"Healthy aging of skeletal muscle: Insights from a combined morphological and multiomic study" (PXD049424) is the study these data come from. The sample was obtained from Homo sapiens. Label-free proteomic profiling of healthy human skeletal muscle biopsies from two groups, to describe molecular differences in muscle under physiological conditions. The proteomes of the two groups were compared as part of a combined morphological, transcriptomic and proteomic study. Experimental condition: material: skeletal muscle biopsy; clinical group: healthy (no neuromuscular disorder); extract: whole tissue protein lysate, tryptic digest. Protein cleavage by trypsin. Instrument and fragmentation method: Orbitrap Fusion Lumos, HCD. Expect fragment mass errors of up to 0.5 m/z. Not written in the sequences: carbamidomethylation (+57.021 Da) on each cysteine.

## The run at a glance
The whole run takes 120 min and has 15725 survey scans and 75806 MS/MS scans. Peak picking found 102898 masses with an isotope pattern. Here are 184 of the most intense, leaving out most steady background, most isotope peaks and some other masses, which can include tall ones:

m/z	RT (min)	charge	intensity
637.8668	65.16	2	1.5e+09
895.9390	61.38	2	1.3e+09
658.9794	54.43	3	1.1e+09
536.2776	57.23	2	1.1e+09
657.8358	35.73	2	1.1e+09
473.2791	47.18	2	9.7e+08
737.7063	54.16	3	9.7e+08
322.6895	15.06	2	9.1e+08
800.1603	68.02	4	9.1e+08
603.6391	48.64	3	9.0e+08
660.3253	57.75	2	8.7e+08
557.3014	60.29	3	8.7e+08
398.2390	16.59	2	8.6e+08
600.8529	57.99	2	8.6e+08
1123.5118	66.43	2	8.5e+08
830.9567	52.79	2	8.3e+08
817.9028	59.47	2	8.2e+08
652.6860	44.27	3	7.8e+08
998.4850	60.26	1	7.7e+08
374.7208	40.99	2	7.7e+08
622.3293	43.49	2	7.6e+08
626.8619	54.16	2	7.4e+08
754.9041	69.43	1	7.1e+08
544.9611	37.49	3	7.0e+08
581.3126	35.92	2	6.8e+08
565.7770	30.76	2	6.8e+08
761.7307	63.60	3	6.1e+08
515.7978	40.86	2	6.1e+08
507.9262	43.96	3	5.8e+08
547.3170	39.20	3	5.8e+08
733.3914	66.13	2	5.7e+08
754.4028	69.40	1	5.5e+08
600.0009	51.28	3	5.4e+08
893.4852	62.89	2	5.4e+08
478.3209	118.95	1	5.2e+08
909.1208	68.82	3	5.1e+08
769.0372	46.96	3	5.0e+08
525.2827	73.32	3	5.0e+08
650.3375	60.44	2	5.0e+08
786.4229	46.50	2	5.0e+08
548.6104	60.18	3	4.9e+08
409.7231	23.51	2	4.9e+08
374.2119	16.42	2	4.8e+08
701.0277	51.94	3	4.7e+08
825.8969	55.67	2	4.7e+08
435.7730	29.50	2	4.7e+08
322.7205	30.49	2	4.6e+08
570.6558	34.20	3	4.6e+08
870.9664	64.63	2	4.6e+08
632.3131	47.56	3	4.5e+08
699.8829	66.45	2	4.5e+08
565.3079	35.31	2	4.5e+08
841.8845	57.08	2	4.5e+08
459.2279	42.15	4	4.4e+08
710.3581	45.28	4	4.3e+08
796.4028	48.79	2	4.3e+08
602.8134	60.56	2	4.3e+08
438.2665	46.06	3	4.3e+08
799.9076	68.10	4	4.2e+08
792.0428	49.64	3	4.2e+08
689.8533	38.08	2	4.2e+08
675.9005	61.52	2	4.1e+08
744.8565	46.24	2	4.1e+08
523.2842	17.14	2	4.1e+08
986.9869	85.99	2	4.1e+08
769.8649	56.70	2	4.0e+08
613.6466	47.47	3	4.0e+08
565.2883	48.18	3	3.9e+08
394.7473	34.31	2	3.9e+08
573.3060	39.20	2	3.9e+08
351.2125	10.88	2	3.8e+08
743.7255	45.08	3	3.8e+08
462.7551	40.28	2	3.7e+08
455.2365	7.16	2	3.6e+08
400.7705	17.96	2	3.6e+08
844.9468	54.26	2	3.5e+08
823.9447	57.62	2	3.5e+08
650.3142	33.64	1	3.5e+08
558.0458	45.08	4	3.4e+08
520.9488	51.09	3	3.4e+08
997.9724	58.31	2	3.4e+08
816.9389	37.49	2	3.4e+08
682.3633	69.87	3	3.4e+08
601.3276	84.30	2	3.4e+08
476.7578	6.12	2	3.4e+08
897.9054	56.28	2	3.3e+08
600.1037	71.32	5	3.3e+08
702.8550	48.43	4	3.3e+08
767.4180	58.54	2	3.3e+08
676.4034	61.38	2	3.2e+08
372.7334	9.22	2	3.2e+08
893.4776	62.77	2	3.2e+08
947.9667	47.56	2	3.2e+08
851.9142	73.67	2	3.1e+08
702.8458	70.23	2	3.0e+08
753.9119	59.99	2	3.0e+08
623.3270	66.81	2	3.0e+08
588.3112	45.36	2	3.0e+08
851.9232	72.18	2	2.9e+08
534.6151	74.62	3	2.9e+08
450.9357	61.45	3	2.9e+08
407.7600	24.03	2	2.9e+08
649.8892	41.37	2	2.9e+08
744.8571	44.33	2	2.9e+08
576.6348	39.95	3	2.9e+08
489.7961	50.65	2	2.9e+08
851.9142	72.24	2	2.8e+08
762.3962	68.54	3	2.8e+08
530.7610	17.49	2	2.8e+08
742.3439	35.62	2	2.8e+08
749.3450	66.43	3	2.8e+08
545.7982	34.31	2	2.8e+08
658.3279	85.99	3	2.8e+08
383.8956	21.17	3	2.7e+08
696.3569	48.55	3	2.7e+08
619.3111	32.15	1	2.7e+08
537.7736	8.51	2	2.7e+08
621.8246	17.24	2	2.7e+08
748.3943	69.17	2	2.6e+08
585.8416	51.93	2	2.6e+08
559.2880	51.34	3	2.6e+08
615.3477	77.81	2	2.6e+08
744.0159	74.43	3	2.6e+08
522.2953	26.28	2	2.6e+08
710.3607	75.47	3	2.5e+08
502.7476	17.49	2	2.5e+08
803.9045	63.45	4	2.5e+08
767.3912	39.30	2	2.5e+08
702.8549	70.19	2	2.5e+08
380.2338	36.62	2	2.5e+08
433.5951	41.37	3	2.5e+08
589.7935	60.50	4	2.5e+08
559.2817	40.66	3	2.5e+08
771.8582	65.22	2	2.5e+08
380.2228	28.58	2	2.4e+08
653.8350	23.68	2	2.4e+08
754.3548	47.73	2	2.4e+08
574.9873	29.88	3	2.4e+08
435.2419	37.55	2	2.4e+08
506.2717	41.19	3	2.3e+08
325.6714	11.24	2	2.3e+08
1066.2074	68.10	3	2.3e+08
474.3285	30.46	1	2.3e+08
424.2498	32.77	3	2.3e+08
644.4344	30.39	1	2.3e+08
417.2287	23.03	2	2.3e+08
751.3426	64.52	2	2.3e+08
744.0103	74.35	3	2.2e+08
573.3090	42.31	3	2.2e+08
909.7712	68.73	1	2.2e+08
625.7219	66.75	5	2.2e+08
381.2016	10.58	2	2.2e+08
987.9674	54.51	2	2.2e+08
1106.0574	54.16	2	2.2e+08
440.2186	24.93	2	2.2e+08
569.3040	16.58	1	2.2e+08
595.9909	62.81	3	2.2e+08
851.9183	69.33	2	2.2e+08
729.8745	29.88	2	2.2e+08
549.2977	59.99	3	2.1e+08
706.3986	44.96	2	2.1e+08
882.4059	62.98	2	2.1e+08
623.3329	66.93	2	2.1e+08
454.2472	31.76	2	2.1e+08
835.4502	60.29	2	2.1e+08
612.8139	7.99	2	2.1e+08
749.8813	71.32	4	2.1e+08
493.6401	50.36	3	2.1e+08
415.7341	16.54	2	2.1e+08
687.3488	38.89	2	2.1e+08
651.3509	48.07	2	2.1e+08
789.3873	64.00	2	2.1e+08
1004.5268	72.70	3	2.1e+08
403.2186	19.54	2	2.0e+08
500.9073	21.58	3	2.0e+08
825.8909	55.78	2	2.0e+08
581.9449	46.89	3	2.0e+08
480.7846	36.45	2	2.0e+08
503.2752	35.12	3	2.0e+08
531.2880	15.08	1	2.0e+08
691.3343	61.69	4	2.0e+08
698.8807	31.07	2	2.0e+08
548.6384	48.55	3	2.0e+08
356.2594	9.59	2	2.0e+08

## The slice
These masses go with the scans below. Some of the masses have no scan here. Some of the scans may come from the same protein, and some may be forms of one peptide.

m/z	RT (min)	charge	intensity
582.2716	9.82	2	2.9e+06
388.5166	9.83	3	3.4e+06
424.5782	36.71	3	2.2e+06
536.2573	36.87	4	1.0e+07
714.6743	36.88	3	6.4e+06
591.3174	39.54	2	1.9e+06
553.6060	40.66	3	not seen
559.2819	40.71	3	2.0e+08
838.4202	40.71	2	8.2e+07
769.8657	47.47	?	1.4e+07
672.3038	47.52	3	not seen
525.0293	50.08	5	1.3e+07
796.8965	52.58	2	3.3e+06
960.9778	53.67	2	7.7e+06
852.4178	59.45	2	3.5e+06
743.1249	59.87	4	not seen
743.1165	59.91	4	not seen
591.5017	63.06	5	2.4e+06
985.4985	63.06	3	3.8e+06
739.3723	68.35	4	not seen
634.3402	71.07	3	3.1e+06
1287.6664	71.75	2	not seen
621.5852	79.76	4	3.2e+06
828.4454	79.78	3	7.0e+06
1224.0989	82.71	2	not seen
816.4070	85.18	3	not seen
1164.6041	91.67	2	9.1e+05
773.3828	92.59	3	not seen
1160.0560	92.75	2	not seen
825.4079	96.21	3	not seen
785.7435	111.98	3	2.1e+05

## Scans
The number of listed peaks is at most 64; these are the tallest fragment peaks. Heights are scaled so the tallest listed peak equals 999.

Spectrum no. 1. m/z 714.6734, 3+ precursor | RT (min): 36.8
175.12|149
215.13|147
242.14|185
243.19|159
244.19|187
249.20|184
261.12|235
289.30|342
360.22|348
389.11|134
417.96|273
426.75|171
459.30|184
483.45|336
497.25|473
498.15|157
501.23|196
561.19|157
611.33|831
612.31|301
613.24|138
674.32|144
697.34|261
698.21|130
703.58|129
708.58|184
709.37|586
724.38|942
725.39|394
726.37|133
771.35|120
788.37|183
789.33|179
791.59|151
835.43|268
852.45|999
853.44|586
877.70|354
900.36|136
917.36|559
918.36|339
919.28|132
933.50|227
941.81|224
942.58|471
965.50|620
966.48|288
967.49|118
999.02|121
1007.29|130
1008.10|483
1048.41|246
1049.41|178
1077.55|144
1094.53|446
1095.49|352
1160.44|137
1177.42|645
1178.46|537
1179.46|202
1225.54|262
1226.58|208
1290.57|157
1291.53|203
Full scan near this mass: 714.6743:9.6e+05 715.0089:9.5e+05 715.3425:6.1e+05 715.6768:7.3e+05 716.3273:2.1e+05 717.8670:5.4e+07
Proposed sequence: KMEGDLNEMEIQLNHANR
Chance of being right: 99%
Explained peaks: y1+ = 175.12; y2+ = 289.30; y3+ = 360.22; y4+ = 497.25; y4++ = 249.20; y5+ = 611.33; y6+ = 724.38; y7+ = 852.45; y7++ = 426.75; y8+ = 965.50; y8++ = 483.45; y9+ = 1094.53; y10+ = 1225.54; y13++ = 791.59; y15++ = 877.70; y16++ = 941.81; b3+ = 389.11; b5+ = 561.19; b6+ = 674.32; b7+ = 788.37; b8+ = 917.36; b8++ = 459.30; b9+ = 1048.41; b10+ = 1177.42; b11+ = 1290.57; y7-NH3+ = 835.43; y9-NH3+ = 1077.55; b2-H2O+ = 242.14; b7-NH3+ = 771.35; b8-NH3+ = 900.36; b10-NH3+ = 1160.44; y4+ M+1 = 498.15; y5+ M+1 = 612.31; y6+ M+1 = 725.39; y7+ M+1 = 853.44; b8+ M+1 = 918.36; y8+ M+1 = 966.48; b9+ M+1 = 1049.41; y9+ M+1 = 1095.49; b10+ M+1 = 1178.46; y10+ M+1 = 1226.58

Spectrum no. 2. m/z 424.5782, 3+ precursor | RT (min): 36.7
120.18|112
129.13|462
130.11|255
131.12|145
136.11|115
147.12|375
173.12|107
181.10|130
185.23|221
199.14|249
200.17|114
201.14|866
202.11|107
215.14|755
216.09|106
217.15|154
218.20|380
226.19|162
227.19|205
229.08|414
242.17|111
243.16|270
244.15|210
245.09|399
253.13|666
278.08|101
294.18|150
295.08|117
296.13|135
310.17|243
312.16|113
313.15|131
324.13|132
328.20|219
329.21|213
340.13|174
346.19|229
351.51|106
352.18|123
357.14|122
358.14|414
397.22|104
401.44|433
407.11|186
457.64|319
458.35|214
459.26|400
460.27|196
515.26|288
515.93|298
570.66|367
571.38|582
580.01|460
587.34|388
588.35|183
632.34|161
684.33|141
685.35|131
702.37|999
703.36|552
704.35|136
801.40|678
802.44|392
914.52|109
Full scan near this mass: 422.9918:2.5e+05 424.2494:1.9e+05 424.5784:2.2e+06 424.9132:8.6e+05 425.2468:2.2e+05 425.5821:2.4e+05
Proposed sequence: LQ(deam)DLVDKLQAK
Chance of being right: 98%
Explained peaks: y1+ = 147.12; y2+ = 218.20; y3+ = 346.19; y4+ = 459.26; y5+ = 587.34; y5++ = 294.18; y6+ = 702.37; y6++ = 352.18; y7+ = 801.40; y7++ = 401.44; y8+ = 914.52; y8++ = 457.64; y9++ = 515.26; y10++ = 580.01; b2+ = 243.16; b3+ = 358.14; b7++ = 407.11; y1-H2O+ = 129.13; y3-H2O+ = 328.20; b3-H2O+ = 340.13; a2+ = 215.14; y5+ M+1 = 588.35; y6+ M+1 = 703.36; y7+ M+1 = 802.44

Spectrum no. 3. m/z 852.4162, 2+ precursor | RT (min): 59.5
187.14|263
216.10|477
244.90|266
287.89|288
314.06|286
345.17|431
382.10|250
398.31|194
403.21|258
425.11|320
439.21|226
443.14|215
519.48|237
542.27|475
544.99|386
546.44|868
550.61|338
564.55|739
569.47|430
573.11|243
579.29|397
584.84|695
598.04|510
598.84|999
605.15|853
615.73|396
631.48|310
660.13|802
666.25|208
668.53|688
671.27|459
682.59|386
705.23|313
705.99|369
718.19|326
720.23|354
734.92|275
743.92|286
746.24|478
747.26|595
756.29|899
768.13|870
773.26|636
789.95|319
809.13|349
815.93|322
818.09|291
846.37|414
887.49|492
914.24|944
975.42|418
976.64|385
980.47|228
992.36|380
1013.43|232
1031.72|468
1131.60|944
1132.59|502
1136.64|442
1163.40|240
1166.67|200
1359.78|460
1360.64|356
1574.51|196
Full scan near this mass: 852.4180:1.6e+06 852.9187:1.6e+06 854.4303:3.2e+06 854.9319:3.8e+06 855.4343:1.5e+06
Proposed sequence: SQEDLK(fo)EQLAMVER
Chance of being right: 90%
Explained peaks: y3+ = 403.21; y7+ = 846.37; y8+ = 975.42; y9+ = 1131.60; y11+ = 1359.78; y13++ = 809.13; b2+ = 216.10; b3+ = 345.17; b5+ = 573.11; b4-NH3+ = 443.14; y9+ M+1 = 1132.59; y11+ M+1 = 1360.64

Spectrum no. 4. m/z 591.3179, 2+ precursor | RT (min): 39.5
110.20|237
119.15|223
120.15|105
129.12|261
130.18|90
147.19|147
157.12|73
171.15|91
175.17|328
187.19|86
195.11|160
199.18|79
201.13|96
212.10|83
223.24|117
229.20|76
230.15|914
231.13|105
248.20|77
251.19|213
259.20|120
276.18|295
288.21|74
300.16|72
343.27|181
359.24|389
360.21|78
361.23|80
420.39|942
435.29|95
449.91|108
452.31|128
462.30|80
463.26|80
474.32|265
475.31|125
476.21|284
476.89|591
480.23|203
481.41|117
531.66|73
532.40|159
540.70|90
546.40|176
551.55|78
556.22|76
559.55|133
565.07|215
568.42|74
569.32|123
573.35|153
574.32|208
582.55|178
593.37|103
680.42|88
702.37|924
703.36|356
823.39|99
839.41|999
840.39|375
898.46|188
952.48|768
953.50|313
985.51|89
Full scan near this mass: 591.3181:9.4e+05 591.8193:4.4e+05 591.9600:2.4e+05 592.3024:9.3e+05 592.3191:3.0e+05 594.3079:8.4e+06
Proposed sequence: TQIHLDDALR
Chance of being right: 35%
Also possible: TQLHLDDALR - 30%; TQLHLDDAIR - 30%
I/L variants: identical fragment masses.
Explained peaks (top candidate): y1+ = 175.17; y2+ = 288.21; y3+ = 359.24; y4+ = 474.32; y6+ = 702.37; y7+ = 839.41; y7++ = 420.39; y8+ = 952.48; y8++ = 476.89; b2+ = 230.15; b3+ = 343.27; b4+ = 480.23; b5+ = 593.37; b7+ = 823.39; y1-H2O+ = 157.12; b2-H2O+ = 212.10; b4-H2O+ = 462.30; a4+ = 452.31; a6+ = 680.42; parent-H2O++ = 582.55; imm H = 110.20; y3+ M+1 = 360.21; y6+ M+1 = 703.36; y7+ M+1 = 840.39; y8+ M+1 = 953.50

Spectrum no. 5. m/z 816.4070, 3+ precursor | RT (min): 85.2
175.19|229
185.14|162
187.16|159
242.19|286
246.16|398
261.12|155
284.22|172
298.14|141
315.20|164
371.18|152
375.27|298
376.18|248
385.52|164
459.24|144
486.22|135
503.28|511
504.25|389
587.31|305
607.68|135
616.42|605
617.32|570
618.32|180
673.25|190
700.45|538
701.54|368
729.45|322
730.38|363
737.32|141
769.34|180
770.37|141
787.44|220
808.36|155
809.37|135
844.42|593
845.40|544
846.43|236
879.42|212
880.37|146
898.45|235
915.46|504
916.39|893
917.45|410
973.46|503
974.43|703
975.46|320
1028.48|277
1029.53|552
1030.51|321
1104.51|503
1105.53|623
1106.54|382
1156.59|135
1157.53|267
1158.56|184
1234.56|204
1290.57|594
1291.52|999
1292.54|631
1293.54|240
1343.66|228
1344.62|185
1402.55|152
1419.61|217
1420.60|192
Proposed sequence: KLETDISQIQGEMEDIIQ(deam)EAR
Chance of being right: 35%
Also possible: KLETDISQIQ(deam)GEMEDIIQEAR - 35%; KLETDISQ(deam)IQGEMEDIIQEAR - 10%; KLETDISQIQGEMEDIIQEAR isolated at M+1 - 10%
Explained peaks (top candidate): y1+ = 175.19; y2+ = 246.16; y3+ = 375.27; y4+ = 504.25; y5+ = 617.32; y6+ = 730.38; y7+ = 845.40; y8+ = 974.43; y9+ = 1105.53; y10+ = 1234.56; y11+ = 1291.52; y12+ = 1419.61; b2+ = 242.19; b3+ = 371.18; b5+ = 587.31; b6+ = 700.45; b7+ = 787.44; b8+ = 915.46; b10+ = 1156.59; b11++ = 607.68; b13++ = 737.32; b16++ = 916.39; y4-H2O+ = 486.22; b7-H2O+ = 769.34; b8-NH3+ = 898.45; y5+ M+1 = 618.32; y7+ M+1 = 846.43; y8+ M+1 = 975.46; y9+ M+1 = 1106.54; y11+ M+1 = 1292.54; y12+ M+1 = 1420.60

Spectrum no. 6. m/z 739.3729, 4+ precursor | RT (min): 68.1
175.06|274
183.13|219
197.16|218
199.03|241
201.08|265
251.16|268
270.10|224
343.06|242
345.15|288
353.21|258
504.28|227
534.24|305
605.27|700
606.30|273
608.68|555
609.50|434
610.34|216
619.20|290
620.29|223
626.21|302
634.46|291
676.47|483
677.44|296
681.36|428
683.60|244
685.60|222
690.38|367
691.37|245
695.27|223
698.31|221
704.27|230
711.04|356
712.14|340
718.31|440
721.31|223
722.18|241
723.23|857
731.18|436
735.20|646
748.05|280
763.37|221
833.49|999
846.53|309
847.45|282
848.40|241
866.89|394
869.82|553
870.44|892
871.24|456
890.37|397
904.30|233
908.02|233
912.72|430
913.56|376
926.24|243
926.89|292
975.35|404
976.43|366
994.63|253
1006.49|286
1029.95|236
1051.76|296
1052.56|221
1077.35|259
Proposed sequence: DTQIHLDDALRSQEDLKEQLAMVER isolated at M+1
Chance of being right: 70%
Also possible: DTQIHLDDALRSQ(deam)EDLKEQLAMVER - 10%
Explained peaks (top candidate): y1+ = 175.06; y4+ = 534.24; y5+ = 605.27; y6+ = 718.31; y7+ = 846.53; y8+ = 975.35; y12++ = 731.18; y18+++ = 711.04; y22+++ = 870.44; b3+ = 345.15; b12++ = 683.60; b15++ = 869.82; b16++ = 926.24; b2-H2O+ = 199.03; b6-H2O+ = 690.38; y5+ M+1 = 606.30

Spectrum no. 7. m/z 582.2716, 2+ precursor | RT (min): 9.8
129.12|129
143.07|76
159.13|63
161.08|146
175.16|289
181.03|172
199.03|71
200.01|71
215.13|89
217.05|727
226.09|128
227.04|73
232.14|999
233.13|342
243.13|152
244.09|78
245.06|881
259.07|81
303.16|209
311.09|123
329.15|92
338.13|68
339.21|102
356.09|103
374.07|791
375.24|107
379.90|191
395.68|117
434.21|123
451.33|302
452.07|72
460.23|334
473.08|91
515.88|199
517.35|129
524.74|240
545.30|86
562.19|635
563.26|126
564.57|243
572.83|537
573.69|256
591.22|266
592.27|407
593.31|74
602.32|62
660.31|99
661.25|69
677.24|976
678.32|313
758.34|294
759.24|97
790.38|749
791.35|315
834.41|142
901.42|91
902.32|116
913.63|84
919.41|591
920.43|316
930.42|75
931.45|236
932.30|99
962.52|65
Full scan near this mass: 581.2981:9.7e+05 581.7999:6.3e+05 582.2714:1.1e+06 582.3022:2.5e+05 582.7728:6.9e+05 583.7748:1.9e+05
Proposed sequence: DEEIDQMKR
Chance of being right: 99%
Explained peaks: y1+ = 175.16; y2+ = 303.16; y3+ = 434.21; y4+ = 562.19; y5+ = 677.24; y5++ = 339.21; y6+ = 790.38; y6++ = 395.68; y7+ = 919.41; y7++ = 460.23; y8++ = 524.74; b2+ = 245.06; b3+ = 374.07; b5+ = 602.32; y5-NH3+ = 660.31; y7-H2O+ = 901.42; b3-H2O+ = 356.09; a2+ = 217.05; b3+ M+1 = 375.24; y4+ M+1 = 563.26; y5+ M+1 = 678.32; y6+ M+1 = 791.35; y7+ M+1 = 920.43

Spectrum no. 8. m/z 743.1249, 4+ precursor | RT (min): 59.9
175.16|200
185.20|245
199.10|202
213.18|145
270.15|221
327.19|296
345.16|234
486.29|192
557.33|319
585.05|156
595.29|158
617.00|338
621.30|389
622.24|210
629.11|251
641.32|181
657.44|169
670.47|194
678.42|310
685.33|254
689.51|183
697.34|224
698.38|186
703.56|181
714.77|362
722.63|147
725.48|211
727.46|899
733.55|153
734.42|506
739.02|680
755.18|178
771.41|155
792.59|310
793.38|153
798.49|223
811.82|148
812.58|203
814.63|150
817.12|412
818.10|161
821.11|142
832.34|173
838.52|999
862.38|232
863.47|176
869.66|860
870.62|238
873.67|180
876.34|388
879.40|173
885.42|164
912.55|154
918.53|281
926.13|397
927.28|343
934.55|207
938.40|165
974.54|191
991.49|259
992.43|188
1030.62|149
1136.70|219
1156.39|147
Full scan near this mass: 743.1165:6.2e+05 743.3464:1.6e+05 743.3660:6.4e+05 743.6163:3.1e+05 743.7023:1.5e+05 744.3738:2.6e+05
Proposed sequence: DTQIHLDDALRSQEDLKEQLAM(ox)VER
Chance of being right: 50%
Also possible: DTQLHLDDALRSQEDLKEQLAM(ox)VER - 50%
I/L variants: identical fragment masses.
Explained peaks (top candidate): y1+ = 175.16; y5+ = 621.30; y6+ = 734.42; y7+ = 862.38; y8+ = 991.49; y17+++ = 678.42; y20+++ = 792.59; b3+ = 345.16; b5+ = 595.29; b8+ = 938.40; b14++ = 811.82; b15++ = 869.66; b16++ = 926.13; b2-H2O+ = 199.10; b3-H2O+ = 327.19; y10++ or y15+++ = 617.00; y5+ M+1 = 622.24

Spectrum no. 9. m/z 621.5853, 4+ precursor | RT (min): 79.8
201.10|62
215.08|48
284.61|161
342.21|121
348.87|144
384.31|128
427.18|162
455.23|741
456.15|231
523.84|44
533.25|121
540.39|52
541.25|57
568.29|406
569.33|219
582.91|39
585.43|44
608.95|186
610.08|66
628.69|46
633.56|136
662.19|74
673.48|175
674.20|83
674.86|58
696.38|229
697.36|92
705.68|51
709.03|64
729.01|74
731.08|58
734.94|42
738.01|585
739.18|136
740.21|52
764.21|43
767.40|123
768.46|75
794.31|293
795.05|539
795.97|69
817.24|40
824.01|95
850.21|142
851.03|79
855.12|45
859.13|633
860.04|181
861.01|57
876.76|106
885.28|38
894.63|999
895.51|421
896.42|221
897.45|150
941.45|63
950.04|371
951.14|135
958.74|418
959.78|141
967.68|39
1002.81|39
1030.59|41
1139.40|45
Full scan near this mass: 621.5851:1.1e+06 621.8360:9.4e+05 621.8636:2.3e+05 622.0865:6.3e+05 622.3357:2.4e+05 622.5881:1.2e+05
Proposed sequence: RANLLQAEIEELRATLEQTER
Chance of being right: 99%
Explained peaks: y4+ = 533.25; y5+ = 662.19; y10++ = 608.95; y11++ = 673.48; y12++ = 738.01; y13++ = 794.31; y14++ = 859.13; y15++ = 894.63; y16++ = 958.74; b3+ = 342.21; b4+ = 455.23; b5+ = 568.29; b5++ = 284.61; b6+ = 696.38; b6++ = 348.87; b7+ = 767.40; b7++ = 384.31; b15++ = 855.12; a4+ = 427.18; b4+ M+1 = 456.15; b6+ M+1 = 697.36; b7+ M+1 = 768.46

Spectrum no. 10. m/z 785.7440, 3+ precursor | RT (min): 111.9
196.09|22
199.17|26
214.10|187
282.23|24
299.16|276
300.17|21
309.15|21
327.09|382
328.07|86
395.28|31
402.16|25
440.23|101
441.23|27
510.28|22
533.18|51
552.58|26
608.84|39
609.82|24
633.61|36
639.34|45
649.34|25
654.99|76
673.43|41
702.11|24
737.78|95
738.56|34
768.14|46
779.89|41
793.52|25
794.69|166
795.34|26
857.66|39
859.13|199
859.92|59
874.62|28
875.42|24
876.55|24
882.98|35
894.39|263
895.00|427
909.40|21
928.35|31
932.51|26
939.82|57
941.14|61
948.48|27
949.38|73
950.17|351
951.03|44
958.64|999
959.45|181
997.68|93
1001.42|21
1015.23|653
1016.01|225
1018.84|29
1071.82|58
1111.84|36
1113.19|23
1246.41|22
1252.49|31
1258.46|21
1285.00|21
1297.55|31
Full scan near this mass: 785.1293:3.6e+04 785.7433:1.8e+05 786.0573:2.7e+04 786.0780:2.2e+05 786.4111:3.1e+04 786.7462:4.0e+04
Compared with scan 9, the neutral mass is about 128.10 Da lighter. Recurring here: that scan's y4+, y10++, y11++, y12++, y13++, y14++, y15++ and y16++. Moved by the same mass: scan 9's b3+ to 214.10 (b2+ here), b4+ to 327.09 (b3+ here), b5+ to 440.23 (b4+ here), b7+ to 639.34 (b6+ here).
Proposed sequence: (fo)-ANLLQAEIEELRATLEQTER
Chance of being right: 90%
Explained peaks: y4+ = 533.18; y7+ = 876.55; y10++ = 608.84; y11++ = 673.43; y12++ = 737.78; y13++ = 794.69; y14++ = 859.13; y15++ = 894.39; y16++ = 958.64; y17++ = 1015.23; b2+ = 214.10; b3+ = 327.09; b4+ = 440.23; b6+ = 639.34; b2-H2O+ = 196.09; b3-H2O+ = 309.15; a3+ = 299.16; b4+ M+1 = 441.23

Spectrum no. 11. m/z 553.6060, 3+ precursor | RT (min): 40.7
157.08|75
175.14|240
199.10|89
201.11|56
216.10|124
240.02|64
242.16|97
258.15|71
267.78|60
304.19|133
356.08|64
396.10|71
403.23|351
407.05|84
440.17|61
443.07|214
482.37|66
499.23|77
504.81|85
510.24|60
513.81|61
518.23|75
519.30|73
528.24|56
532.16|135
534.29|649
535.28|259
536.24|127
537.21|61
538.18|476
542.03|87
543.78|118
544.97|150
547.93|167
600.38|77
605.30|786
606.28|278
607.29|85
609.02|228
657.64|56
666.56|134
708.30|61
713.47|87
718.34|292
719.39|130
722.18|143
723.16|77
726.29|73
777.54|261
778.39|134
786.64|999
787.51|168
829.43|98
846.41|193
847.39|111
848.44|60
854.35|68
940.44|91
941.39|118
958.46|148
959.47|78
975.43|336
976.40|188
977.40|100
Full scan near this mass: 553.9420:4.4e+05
Proposed sequence: none found

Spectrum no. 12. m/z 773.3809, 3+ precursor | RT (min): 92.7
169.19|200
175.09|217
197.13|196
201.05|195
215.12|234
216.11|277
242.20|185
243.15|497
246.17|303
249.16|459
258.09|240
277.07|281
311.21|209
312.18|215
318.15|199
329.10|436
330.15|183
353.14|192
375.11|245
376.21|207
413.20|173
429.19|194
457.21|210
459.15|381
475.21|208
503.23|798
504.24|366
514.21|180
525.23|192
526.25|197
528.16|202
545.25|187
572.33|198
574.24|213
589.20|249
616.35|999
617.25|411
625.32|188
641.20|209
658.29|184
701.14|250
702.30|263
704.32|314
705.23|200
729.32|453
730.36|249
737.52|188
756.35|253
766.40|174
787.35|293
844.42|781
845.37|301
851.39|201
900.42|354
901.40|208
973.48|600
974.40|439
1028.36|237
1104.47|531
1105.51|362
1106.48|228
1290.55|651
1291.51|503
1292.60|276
Proposed sequence: LETDISQIQGEMEDIIQEAR
Chance of being right: 99%
Explained peaks: y1+ = 175.09; y2+ = 246.17; y3+ = 375.11; y4+ = 503.23; y5+ = 616.35; y6+ = 729.32; y7+ = 844.42; y8+ = 973.48; y9+ = 1104.47; y11+ = 1290.55; y13++ = 766.40; b2+ = 243.15; b4+ = 459.15; b5+ = 572.33; b7+ = 787.35; b8+ = 900.42; b6-H2O+ = 641.20; a2+ = 215.12; y4+ M+1 = 504.24; y6+ M+1 = 730.36; y7+ M+1 = 845.37; b8+ M+1 = 901.40; y8+ M+1 = 974.40; y9+ M+1 = 1105.51; y11+ M+1 = 1291.51

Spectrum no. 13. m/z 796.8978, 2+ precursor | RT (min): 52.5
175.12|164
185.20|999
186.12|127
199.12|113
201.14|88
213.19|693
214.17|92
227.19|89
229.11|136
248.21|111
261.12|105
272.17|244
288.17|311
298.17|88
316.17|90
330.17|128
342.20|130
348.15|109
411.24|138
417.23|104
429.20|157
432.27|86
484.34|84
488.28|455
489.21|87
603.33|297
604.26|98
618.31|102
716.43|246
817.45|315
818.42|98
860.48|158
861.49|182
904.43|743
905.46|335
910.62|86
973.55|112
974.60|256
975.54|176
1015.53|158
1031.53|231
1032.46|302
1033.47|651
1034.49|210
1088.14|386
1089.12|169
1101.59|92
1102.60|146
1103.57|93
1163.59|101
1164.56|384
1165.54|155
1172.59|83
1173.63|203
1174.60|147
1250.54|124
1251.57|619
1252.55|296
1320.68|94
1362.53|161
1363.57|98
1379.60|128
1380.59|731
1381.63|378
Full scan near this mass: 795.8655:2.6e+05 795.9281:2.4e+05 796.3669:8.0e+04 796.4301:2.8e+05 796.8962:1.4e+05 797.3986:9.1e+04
Proposed sequence: IVESMQ(deam)STLDAEIR
Chance of being right: 98%
Explained peaks: y1+ = 175.12; y2+ = 288.17; y3+ = 417.23; y4+ = 488.28; y5+ = 603.33; y6+ = 716.43; y7+ = 817.45; y8+ = 904.43; y9+ = 1033.47; y10+ = 1164.56; y11+ = 1251.57; y12+ = 1380.59; b2+ = 213.19; b3+ = 342.20; b4+ = 429.20; y9-H2O+ = 1015.53; b4-H2O+ = 411.24; b9-NH3+ = 973.55; a2+ = 185.20; y4+ M+1 = 489.21; y5+ M+1 = 604.26; y7+ M+1 = 818.42; y8+ M+1 = 905.46; y9+ M+1 = 1034.49; y10+ M+1 = 1165.54; y11+ M+1 = 1252.55; y12+ M+1 = 1381.63

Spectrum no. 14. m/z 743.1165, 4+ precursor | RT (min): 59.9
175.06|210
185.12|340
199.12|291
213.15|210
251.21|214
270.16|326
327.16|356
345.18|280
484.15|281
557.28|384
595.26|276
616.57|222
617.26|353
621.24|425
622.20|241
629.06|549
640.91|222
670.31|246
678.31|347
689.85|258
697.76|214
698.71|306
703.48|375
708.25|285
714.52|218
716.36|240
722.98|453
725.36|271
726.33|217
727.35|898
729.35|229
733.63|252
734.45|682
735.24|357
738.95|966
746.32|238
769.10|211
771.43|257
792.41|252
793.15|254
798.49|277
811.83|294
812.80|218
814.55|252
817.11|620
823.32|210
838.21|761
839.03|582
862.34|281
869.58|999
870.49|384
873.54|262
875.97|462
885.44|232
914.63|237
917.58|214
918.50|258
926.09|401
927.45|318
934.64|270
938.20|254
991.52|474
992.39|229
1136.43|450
Proposed sequence: DTQIHLDDALRSQEDLKEQLAM(ox)VER
Chance of being right: 45%
Also possible: DTQLHLDDALRSQEDLKEQLAM(ox)VER - 45%
I/L variants: identical fragment masses.
Explained peaks (top candidate): y1+ = 175.06; y5+ = 621.24; y6+ = 734.45; y7+ = 862.34; y8+ = 991.52; y17+++ = 678.31; y22+++ = 875.97; b3+ = 345.18; b5+ = 595.26; b6+ = 708.25; b7+ = 823.32; b14++ = 811.83; b15++ = 869.58; b16++ = 926.09; b18+++ = 703.48; b19+++ = 746.32; b2-H2O+ = 199.12; b3-H2O+ = 327.16; y6-H2O+ or y18+++ = 716.36; y8+ M+1 = 992.39

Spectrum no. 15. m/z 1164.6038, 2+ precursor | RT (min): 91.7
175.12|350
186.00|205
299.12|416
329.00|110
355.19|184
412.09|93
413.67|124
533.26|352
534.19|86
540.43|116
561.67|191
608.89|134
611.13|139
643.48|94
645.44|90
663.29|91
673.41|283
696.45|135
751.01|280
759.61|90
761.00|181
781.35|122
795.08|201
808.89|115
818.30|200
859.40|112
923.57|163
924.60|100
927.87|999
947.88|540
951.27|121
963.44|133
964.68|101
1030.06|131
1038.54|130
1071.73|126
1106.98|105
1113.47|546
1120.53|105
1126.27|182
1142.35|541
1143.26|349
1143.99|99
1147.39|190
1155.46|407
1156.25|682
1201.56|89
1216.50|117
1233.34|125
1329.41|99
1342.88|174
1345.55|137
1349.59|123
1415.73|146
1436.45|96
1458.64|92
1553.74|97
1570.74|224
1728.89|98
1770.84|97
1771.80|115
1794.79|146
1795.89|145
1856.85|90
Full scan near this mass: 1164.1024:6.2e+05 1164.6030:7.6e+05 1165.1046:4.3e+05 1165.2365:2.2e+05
Proposed sequence: ANLLQAEIEELRATLEQ(deam)TER
Chance of being right: 25%
Also possible: ANLLQAEIEELRATLEQTER isolated at M+1 - 10%; ANLLQ(deam)AEIEELRATLEQTER - 5%
Explained peaks (top candidate): y1+ = 175.12; y5+ = 663.29; y13++ = 795.08; b2+ = 186.00; b3+ = 299.12; b4+ = 412.09; b5+ = 540.43; b6+ = 611.13; b16+ = 1794.79; y12-NH3+ = 1458.64; y13-H2O+ = 1570.74; y15-H2O+ = 1770.84; y15-NH3+ = 1771.80; y7-H2O+ or y14++ = 859.40; parent-H2O++ = 1155.46; b16+ M+1 = 1795.89

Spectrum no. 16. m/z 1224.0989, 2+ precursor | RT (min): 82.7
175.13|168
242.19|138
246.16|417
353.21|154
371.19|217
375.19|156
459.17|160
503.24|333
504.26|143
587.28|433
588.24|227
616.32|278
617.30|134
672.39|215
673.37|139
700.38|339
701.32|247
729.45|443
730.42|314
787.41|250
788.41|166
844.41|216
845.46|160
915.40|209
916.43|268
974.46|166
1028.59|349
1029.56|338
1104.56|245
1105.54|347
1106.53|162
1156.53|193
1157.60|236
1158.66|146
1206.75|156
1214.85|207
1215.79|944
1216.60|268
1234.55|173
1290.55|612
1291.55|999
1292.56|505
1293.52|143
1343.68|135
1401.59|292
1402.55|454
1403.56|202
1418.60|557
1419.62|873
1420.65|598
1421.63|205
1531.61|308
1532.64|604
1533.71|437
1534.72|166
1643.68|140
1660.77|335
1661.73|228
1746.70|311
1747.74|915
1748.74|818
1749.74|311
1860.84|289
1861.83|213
Relative to scan 12, this peptide measures about 129.06 Da heavier. Shared peaks include that scan's y2+, y3+, y4+, y5+, y6+, y7+, y9+ and y11+.
Proposed sequence: KLETDISQIQ(deam)GEMEDIIQEAR
Chance of being right: 65%
Also possible: KLETDISQ(deam)IQGEMEDIIQEAR - 15%; KLETDISQIQGEMEDIIQ(deam)EAR - 10%
The fragments leave the site open.
Explained peaks (top candidate): y1+ = 175.13; y2+ = 246.16; y3+ = 375.19; y4+ = 503.24; y5+ = 616.32; y6+ = 729.45; y7+ = 844.41; y9+ = 1104.56; y11+ = 1290.55; y12+ = 1419.62; y13+ = 1532.64; y14+ = 1660.77; y15+ = 1747.74; y16+ = 1860.84; b2+ = 242.19; b3+ = 371.19; b5+ = 587.28; b6+ = 700.38; b7+ = 787.41; b8+ = 915.40; b9+ = 1028.59; b10+ = 1157.60; b12+ = 1343.68; b16++ = 916.43; y12-H2O+ = 1401.59; y14-NH3+ = 1643.68; b3-H2O+ = 353.21; a6+ = 672.39; y4+ M+1 = 504.26; b10+ M+1 = 1158.66; y12+ M+1 = 1420.65; y13+ M+1 = 1533.71; y14+ M+1 = 1661.73; y15+ M+1 = 1748.74; y16+ M+1 = 1861.83

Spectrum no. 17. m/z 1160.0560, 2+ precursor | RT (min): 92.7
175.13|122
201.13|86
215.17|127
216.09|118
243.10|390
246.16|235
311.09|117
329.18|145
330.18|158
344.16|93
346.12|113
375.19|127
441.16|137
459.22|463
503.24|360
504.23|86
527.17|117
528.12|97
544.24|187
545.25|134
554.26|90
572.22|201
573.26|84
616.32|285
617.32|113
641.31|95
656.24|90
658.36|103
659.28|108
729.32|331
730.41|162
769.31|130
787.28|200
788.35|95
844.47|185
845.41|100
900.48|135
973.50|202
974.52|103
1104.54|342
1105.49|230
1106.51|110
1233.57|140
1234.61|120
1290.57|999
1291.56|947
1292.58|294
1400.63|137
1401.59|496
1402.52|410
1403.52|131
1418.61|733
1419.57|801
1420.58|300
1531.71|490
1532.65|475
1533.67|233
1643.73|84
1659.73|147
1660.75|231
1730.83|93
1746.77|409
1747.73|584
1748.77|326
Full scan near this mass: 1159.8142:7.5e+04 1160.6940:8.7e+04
Compared with scan 12, the neutral mass is about 0.98 Da heavier. The peaks in common include that scan's y3+, y4+, y5+, y6+, y7+, y8+, y9+ and y11+.
Proposed sequence: LETDISQIQ(deam)GEMEDIIQEAR
Chance of being right: 60%
Also possible: LETDISQIQGEMEDIIQEAR isolated at M+1 - 25%
The 1 Da shift has two readings: isotope or deamidation.
Explained peaks (top candidate): y1+ = 175.13; y2+ = 246.16; y3+ = 375.19; y4+ = 503.24; y5+ = 616.32; y6+ = 729.32; y7+ = 844.47; y8+ = 973.50; y9+ = 1104.54; y10+ = 1233.57; y11+ = 1290.57; y12+ = 1419.57; y14+ = 1660.75; y15+ = 1747.73; b2+ = 243.10; b3+ = 344.16; b4+ = 459.22; b5+ = 572.22; b6+ = 659.28; b7+ = 787.28; b8+ = 900.48; y14-NH3+ = 1643.73; y15-NH3+ = 1730.83; b4-H2O+ = 441.16; b5-H2O+ = 554.26; b6-H2O+ = 641.31; b7-H2O+ = 769.31; a2+ = 215.17; a5+ = 544.24; y4+ M+1 = 504.23; b5+ M+1 = 573.26; y5+ M+1 = 617.32; y6+ M+1 = 730.41; b7+ M+1 = 788.35; y7+ M+1 = 845.41; y8+ M+1 = 974.52; y9+ M+1 = 1105.49; y10+ M+1 = 1234.61; y11+ M+1 = 1291.56; y12+ M+1 = 1420.58; y15+ M+1 = 1748.77

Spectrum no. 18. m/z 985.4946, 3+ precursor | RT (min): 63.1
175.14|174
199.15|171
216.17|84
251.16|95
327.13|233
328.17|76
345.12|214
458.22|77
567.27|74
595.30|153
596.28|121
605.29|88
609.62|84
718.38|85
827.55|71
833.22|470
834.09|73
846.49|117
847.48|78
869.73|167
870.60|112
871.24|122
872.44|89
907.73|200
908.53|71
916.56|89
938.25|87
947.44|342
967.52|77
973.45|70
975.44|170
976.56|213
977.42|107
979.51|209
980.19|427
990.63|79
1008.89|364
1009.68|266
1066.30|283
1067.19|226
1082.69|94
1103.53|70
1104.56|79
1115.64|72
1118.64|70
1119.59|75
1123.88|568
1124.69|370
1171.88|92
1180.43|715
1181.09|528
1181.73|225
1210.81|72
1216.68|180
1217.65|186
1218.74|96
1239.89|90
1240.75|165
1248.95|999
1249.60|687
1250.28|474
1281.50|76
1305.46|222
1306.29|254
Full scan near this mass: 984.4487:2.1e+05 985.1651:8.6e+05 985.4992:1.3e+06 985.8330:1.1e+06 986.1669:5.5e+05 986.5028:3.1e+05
Proposed sequence: DTQIHLDDALRSQEDLKEQLAMVER isolated at M+1
Chance of being right: 65%
Also possible: DTQIHLDDALRSQ(deam)EDLKEQLAMVER - 15%
Explained peaks (top candidate): y1+ = 175.14; y5+ = 605.29; y6+ = 718.38; y7+ = 846.49; y8+ = 975.44; y9+ = 1103.53; y10+ = 1216.68; y15++ = 916.56; y16++ = 973.45; y17++ = 1008.89; y18++ = 1066.30; y19++ = 1123.88; y20++ = 1180.43; y21++ = 1248.95; y21+++ = 833.22; y22++ = 1305.46; b3+ = 345.12; b4+ = 458.22; b5+ = 595.30; b8+ = 938.25; b15++ = 869.73; b19++ = 1118.64; b21++ = 1210.81; b2-H2O+ = 199.15; b3-H2O+ = 327.13; b10-H2O+ = 1104.56; a5+ = 567.27; parent-H2O+++ = 979.51; y7+ M+1 = 847.48

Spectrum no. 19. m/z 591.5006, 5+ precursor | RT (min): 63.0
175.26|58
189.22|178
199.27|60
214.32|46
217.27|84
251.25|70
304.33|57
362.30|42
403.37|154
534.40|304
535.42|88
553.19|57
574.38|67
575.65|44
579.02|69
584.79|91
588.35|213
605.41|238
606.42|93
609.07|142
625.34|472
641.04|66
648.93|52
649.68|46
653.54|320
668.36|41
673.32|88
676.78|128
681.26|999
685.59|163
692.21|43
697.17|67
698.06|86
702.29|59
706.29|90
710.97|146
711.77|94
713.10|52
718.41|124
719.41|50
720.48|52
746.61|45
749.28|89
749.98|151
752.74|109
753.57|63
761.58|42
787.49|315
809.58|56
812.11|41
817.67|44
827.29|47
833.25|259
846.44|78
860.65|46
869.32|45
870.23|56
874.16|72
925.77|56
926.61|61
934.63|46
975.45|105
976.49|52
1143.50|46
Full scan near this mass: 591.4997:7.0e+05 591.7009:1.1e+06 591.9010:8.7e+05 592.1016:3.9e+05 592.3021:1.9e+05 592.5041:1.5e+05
Proposed sequence: DTQIHLDDALRSQEDLKEQLAMVER
Chance of being right: 50%
Also possible: DTQLHLDDALRSQEDLKEQLAMVER - 50%
I/L variants: identical fragment masses.
Explained peaks (top candidate): y1+ = 175.26; y2+ = 304.33; y3+ = 403.37; y4+ = 534.40; y5+ = 605.41; y6+ = 718.41; y7+ = 846.44; y8+ = 975.45; y10++ = 609.07; y20+++ = 787.49; y21+++ = 833.25; b2+ = 217.27; b14++ = 812.11; a2+ = 189.22; y4+ M+1 = 535.42; y5+ M+1 = 606.42; y6+ M+1 = 719.41; y8+ M+1 = 976.49

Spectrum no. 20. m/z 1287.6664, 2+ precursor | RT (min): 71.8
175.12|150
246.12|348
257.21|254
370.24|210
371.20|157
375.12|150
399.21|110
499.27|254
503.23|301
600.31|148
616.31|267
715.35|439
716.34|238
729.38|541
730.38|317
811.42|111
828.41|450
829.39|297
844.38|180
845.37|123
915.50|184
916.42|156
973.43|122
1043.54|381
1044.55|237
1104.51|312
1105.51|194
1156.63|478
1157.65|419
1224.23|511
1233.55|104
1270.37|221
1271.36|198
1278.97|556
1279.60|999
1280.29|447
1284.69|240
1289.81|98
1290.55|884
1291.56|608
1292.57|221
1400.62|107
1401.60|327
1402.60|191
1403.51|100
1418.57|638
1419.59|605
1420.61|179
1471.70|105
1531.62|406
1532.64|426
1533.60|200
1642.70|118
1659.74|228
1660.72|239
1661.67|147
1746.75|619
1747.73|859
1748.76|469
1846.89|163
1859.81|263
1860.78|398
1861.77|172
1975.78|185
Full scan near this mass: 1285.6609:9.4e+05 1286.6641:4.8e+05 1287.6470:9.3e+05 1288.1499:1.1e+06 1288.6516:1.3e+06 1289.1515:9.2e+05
Compared with scan 12, the neutral mass is about 256.20 Da heavier. Shared peaks include that scan's y3+, y4+, y5+, y6+, y7+, y8+, y9+ and y11+. Moved by the same mass: that scan's b2+ to 499.27 (b4+ here), b4+ to 715.35 (b6+ here), b5+ to 828.41 (b7+ here), b7+ to 1043.54 (b9+ here), b8+ to 1156.63 (b10+ here).
Proposed sequence: KKLETDISQIQGEMEDIIQEAR
Chance of being right: 90%
Explained peaks: y1+ = 175.12; y2+ = 246.12; y3+ = 375.12; y4+ = 503.23; y5+ = 616.31; y6+ = 729.38; y7+ = 844.38; y8+ = 973.43; y9+ = 1104.51; y10+ = 1233.55; y11+ = 1290.55; y12+ = 1418.57; y13+ = 1531.62; y14+ = 1659.74; y15+ = 1746.75; y16+ = 1859.81; b2+ = 257.21; b3+ = 370.24; b4+ = 499.27; b5+ = 600.31; b6+ = 715.35; b7+ = 828.41; b8+ = 915.50; b9+ = 1043.54; b10+ = 1156.63; b11+ = 1284.69; y12-H2O+ = 1400.62; y12-NH3+ = 1401.60; y14-NH3+ = 1642.70; b7-NH3+ = 811.42; parent-H2O++ = 1278.97; parent-NH3++ = 1279.60; b6+ M+1 = 716.34; y6+ M+1 = 730.38; b7+ M+1 = 829.39; y7+ M+1 = 845.37; b9+ M+1 = 1044.55; y9+ M+1 = 1105.51; b10+ M+1 = 1157.65; y11+ M+1 = 1291.56; y12-NH3+ M+1 = 1402.60; y12+ M+1 = 1419.59; y13+ M+1 = 1532.64; y14+ M+1 = 1660.72

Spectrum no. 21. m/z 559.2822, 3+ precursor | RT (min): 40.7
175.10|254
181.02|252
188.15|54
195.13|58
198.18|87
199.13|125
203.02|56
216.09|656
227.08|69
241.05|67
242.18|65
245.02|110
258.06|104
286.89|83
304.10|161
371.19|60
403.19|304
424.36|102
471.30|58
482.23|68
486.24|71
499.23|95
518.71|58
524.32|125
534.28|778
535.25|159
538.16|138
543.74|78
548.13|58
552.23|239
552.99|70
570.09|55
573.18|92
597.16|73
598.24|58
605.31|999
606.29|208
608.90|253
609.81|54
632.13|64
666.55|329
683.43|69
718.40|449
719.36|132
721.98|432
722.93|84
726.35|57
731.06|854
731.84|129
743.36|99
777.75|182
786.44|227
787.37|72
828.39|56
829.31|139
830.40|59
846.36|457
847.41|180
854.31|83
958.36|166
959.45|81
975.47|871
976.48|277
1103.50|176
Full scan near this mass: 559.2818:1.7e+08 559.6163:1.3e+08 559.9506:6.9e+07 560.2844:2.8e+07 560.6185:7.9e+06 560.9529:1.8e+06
Compared with scan 3, the neutral mass is about 27.99 Da lighter. Shared peaks include scan 3's b2+, b5+, y3+, y7+ and y8+. Moved by the same mass: that scan's y9+ to 1103.50.
Proposed sequence: SQEDLKEQLAMVER
Chance of being right: 99%
Explained peaks: y1+ = 175.10; y2+ = 304.10; y3+ = 403.19; y4+ = 534.28; y5+ = 605.31; y6+ = 718.40; y7+ = 846.36; y8+ = 975.47; y9+ = 1103.50; y9++ = 552.23; y10++ = 608.90; y11++ = 666.55; y12++ = 731.06; b2+ = 216.09; b5+ = 573.18; b7+ = 830.40; b8+ = 958.36; y7-H2O+ = 828.39; y12-H2O++ = 721.98; b2-NH3+ = 199.13; a2+ = 188.15; y4+ M+1 = 535.25; y5+ M+1 = 606.29; y6+ M+1 = 719.36; y7+ M+1 = 847.41; b8+ M+1 = 959.45; y8+ M+1 = 976.48

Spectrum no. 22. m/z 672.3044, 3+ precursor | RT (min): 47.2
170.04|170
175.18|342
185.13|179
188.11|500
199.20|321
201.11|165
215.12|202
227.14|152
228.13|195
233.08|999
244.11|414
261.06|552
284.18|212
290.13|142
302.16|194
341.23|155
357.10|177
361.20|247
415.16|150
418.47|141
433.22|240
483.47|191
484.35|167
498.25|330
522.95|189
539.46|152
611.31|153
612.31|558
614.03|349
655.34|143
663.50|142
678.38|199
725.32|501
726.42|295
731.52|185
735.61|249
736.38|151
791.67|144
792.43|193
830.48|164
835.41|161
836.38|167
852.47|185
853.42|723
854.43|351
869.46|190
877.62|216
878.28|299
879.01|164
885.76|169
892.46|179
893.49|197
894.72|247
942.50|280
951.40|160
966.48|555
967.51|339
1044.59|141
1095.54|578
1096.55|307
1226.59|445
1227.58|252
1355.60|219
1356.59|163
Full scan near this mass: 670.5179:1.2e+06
Compared with scan 1, this peptide measures about 127.11 Da lighter. The peaks in common include scan 1's y1+. Moved by the same mass, divided by the ion's charge: scan 1's y7+ to 725.32 (y6+ here), y16++ to 878.28 (y15++ here).
Proposed sequence: MEGDLNEMEIQLNHAN(deam)R
Chance of being right: 99%
Explained peaks: y1+ = 175.18; y2+ = 290.13; y3+ = 361.20; y4+ = 498.25; y5+ = 612.31; y6+ = 725.32; y7+ = 853.42; y8+ = 966.48; y9+ = 1095.54; y10+ = 1226.59; y10++ = 614.03; y11+ = 1355.60; y11++ = 678.38; y12++ = 735.61; y15++ = 878.28; y16++ = 942.50; b2+ = 261.06; b4+ = 433.22; y7-H2O+ = 835.41; y7-NH3+ = 836.38; y9-H2O++ = 539.46; b4-H2O+ = 415.16; a2+ = 233.08; y6+ M+1 = 726.42; y7+ M+1 = 854.43; y8+ M+1 = 967.51; y9+ M+1 = 1096.55; y10+ M+1 = 1227.58; y11+ M+1 = 1356.59

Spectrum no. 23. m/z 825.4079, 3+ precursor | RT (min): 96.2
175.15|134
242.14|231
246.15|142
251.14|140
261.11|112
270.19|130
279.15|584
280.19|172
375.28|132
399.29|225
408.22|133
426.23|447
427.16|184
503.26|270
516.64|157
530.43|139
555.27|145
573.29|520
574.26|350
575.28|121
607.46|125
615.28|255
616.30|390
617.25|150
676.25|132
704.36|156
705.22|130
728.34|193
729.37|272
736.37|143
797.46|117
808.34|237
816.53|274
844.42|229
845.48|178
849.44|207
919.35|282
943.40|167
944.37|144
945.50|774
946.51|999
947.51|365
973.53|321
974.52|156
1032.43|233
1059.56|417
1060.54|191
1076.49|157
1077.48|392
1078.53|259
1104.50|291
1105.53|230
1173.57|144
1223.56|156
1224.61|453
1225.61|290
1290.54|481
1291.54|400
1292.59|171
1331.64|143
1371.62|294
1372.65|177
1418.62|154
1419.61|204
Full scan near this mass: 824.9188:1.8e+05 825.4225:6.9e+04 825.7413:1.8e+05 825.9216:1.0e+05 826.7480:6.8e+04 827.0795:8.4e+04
Against scan 20, this peptide measures about 100.12 Da lighter. Shared peaks include that scan's y4+, y5+, y6+, y7+, y8+, y9+, y11+ and y12+. Shifted by that mass: scan 20's b3+ to 270.19 (b2+ here), b6+ to 615.28 (b5+ here), b7+ to 728.34 (b6+ here), b9+ to 943.40 (b8+ here).
Proposed sequence: (fo)-KLETDISQIQGEMEDIIQEAR
Chance of being right: 70%
Also possible: K(fo)LETDISQIQGEMEDIIQEAR - 20%
The fragments leave the site open.
Explained peaks (top candidate): y1+ = 175.15; y2+ = 246.15; y3+ = 375.28; y4+ = 503.26; y5+ = 616.30; y6+ = 729.37; y7+ = 844.42; y8+ = 973.53; y9+ = 1104.50; y11+ = 1290.54; y12+ = 1418.62; b2+ = 270.19; b4++ = 251.14; b5+ = 615.28; b6+ = 728.34; b7++ = 408.22; b8+ = 943.40; b7-H2O+ = 797.46; b11-H2O+ = 1223.56; a2+ = 242.14; b3+ or b7-H2O++ = 399.29; y8+ M+1 = 974.52; y9+ M+1 = 1105.53; y11+ M+1 = 1291.54

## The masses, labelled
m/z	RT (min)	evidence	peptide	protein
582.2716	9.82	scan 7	DEEIDQMKR	MYH1
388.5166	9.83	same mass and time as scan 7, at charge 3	DEEIDQMKR	MYH1
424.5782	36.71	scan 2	LQ(deam)DLVDKLQAK	MYH1 (or a close relative)
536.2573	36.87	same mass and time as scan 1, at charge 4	KMEGDLNEMEIQLNHANR	MYH1 (or a close relative)
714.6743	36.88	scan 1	KMEGDLNEMEIQLNHANR	MYH1 (or a close relative)
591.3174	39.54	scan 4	TQIHLDDALR (I or L uncertain)	MYH1 (or a close relative)
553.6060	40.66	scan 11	not assigned	-
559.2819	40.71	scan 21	SQEDLKEQLAMVER	MYH1 (or a close relative)
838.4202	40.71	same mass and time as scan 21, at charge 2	SQEDLKEQLAMVER	MYH1 (or a close relative)
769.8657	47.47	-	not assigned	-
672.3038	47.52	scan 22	MEGDLNEMEIQLNHAN(deam)R	MYH1 (or a close relative)
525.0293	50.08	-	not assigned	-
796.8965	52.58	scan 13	IVESMQ(deam)STLDAEIR	MYH1 (or a close relative)
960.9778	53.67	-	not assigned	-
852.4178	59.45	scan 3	SQEDLK(fo)EQLAMVER	MYH1 (or a close relative)
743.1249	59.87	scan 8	DTQIHLDDALRSQEDLKEQLAM(ox)VER (I or L uncertain)	MYH1 (or a close relative)
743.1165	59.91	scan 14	DTQIHLDDALRSQEDLKEQLAM(ox)VER (I or L uncertain)	MYH1 (or a close relative)
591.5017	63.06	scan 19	DTQIHLDDALRSQEDLKEQLAMVER (I or L uncertain)	MYH1 (or a close relative)
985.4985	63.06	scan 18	DTQIHLDDALRSQEDLKEQLAMVER isolated at M+1 (modification uncertain)	MYH1 (or a close relative)
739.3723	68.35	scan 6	DTQIHLDDALRSQEDLKEQLAMVER isolated at M+1 (modification uncertain)	MYH1 (or a close relative)
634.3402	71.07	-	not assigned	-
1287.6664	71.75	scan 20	KKLETDISQIQGEMEDIIQEAR	MYH1
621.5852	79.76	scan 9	RANLLQAEIEELRATLEQTER	MYH1 (or a close relative)
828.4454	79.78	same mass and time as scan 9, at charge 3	RANLLQAEIEELRATLEQTER	MYH1 (or a close relative)
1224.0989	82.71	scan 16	KLETDISQIQ(deam)GEMEDIIQEAR (site uncertain)	MYH1
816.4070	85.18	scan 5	KLETDISQIQGEMEDIIQ(deam)EAR (modification uncertain)	MYH1
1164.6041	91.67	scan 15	ANLLQAEIEELRATLEQ(deam)TER (only a guess)	MYH1 (or a close relative), if the peptide is right
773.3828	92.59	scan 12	LETDISQIQGEMEDIIQEAR	MYH1
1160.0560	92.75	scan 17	LETDISQIQ(deam)GEMEDIIQEAR (uncertain)	MYH1, if the peptide is right
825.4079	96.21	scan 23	(fo)-KLETDISQIQGEMEDIIQEAR (site uncertain)	MYH1
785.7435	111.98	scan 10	(fo)-ANLLQAEIEELRATLEQTER	MYH1 (or a close relative)

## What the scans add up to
- Scans 1, 2, 3, 4, 5, 6, 7, 8, 9, 10, 12, 13, 14, 16, 18, 19, 20, 21, 22 and 23: 13 peptides of Myosin-1 (MYH1, P12882). These scans cover residues 1584-1592, 1597-1610, 1621-1638, 1656-1701, 1732-1753 and 1868-1878 of its 1939 residues. 9 of the peptides could also come from a close relative. Scans 15 and 17 may belong here too.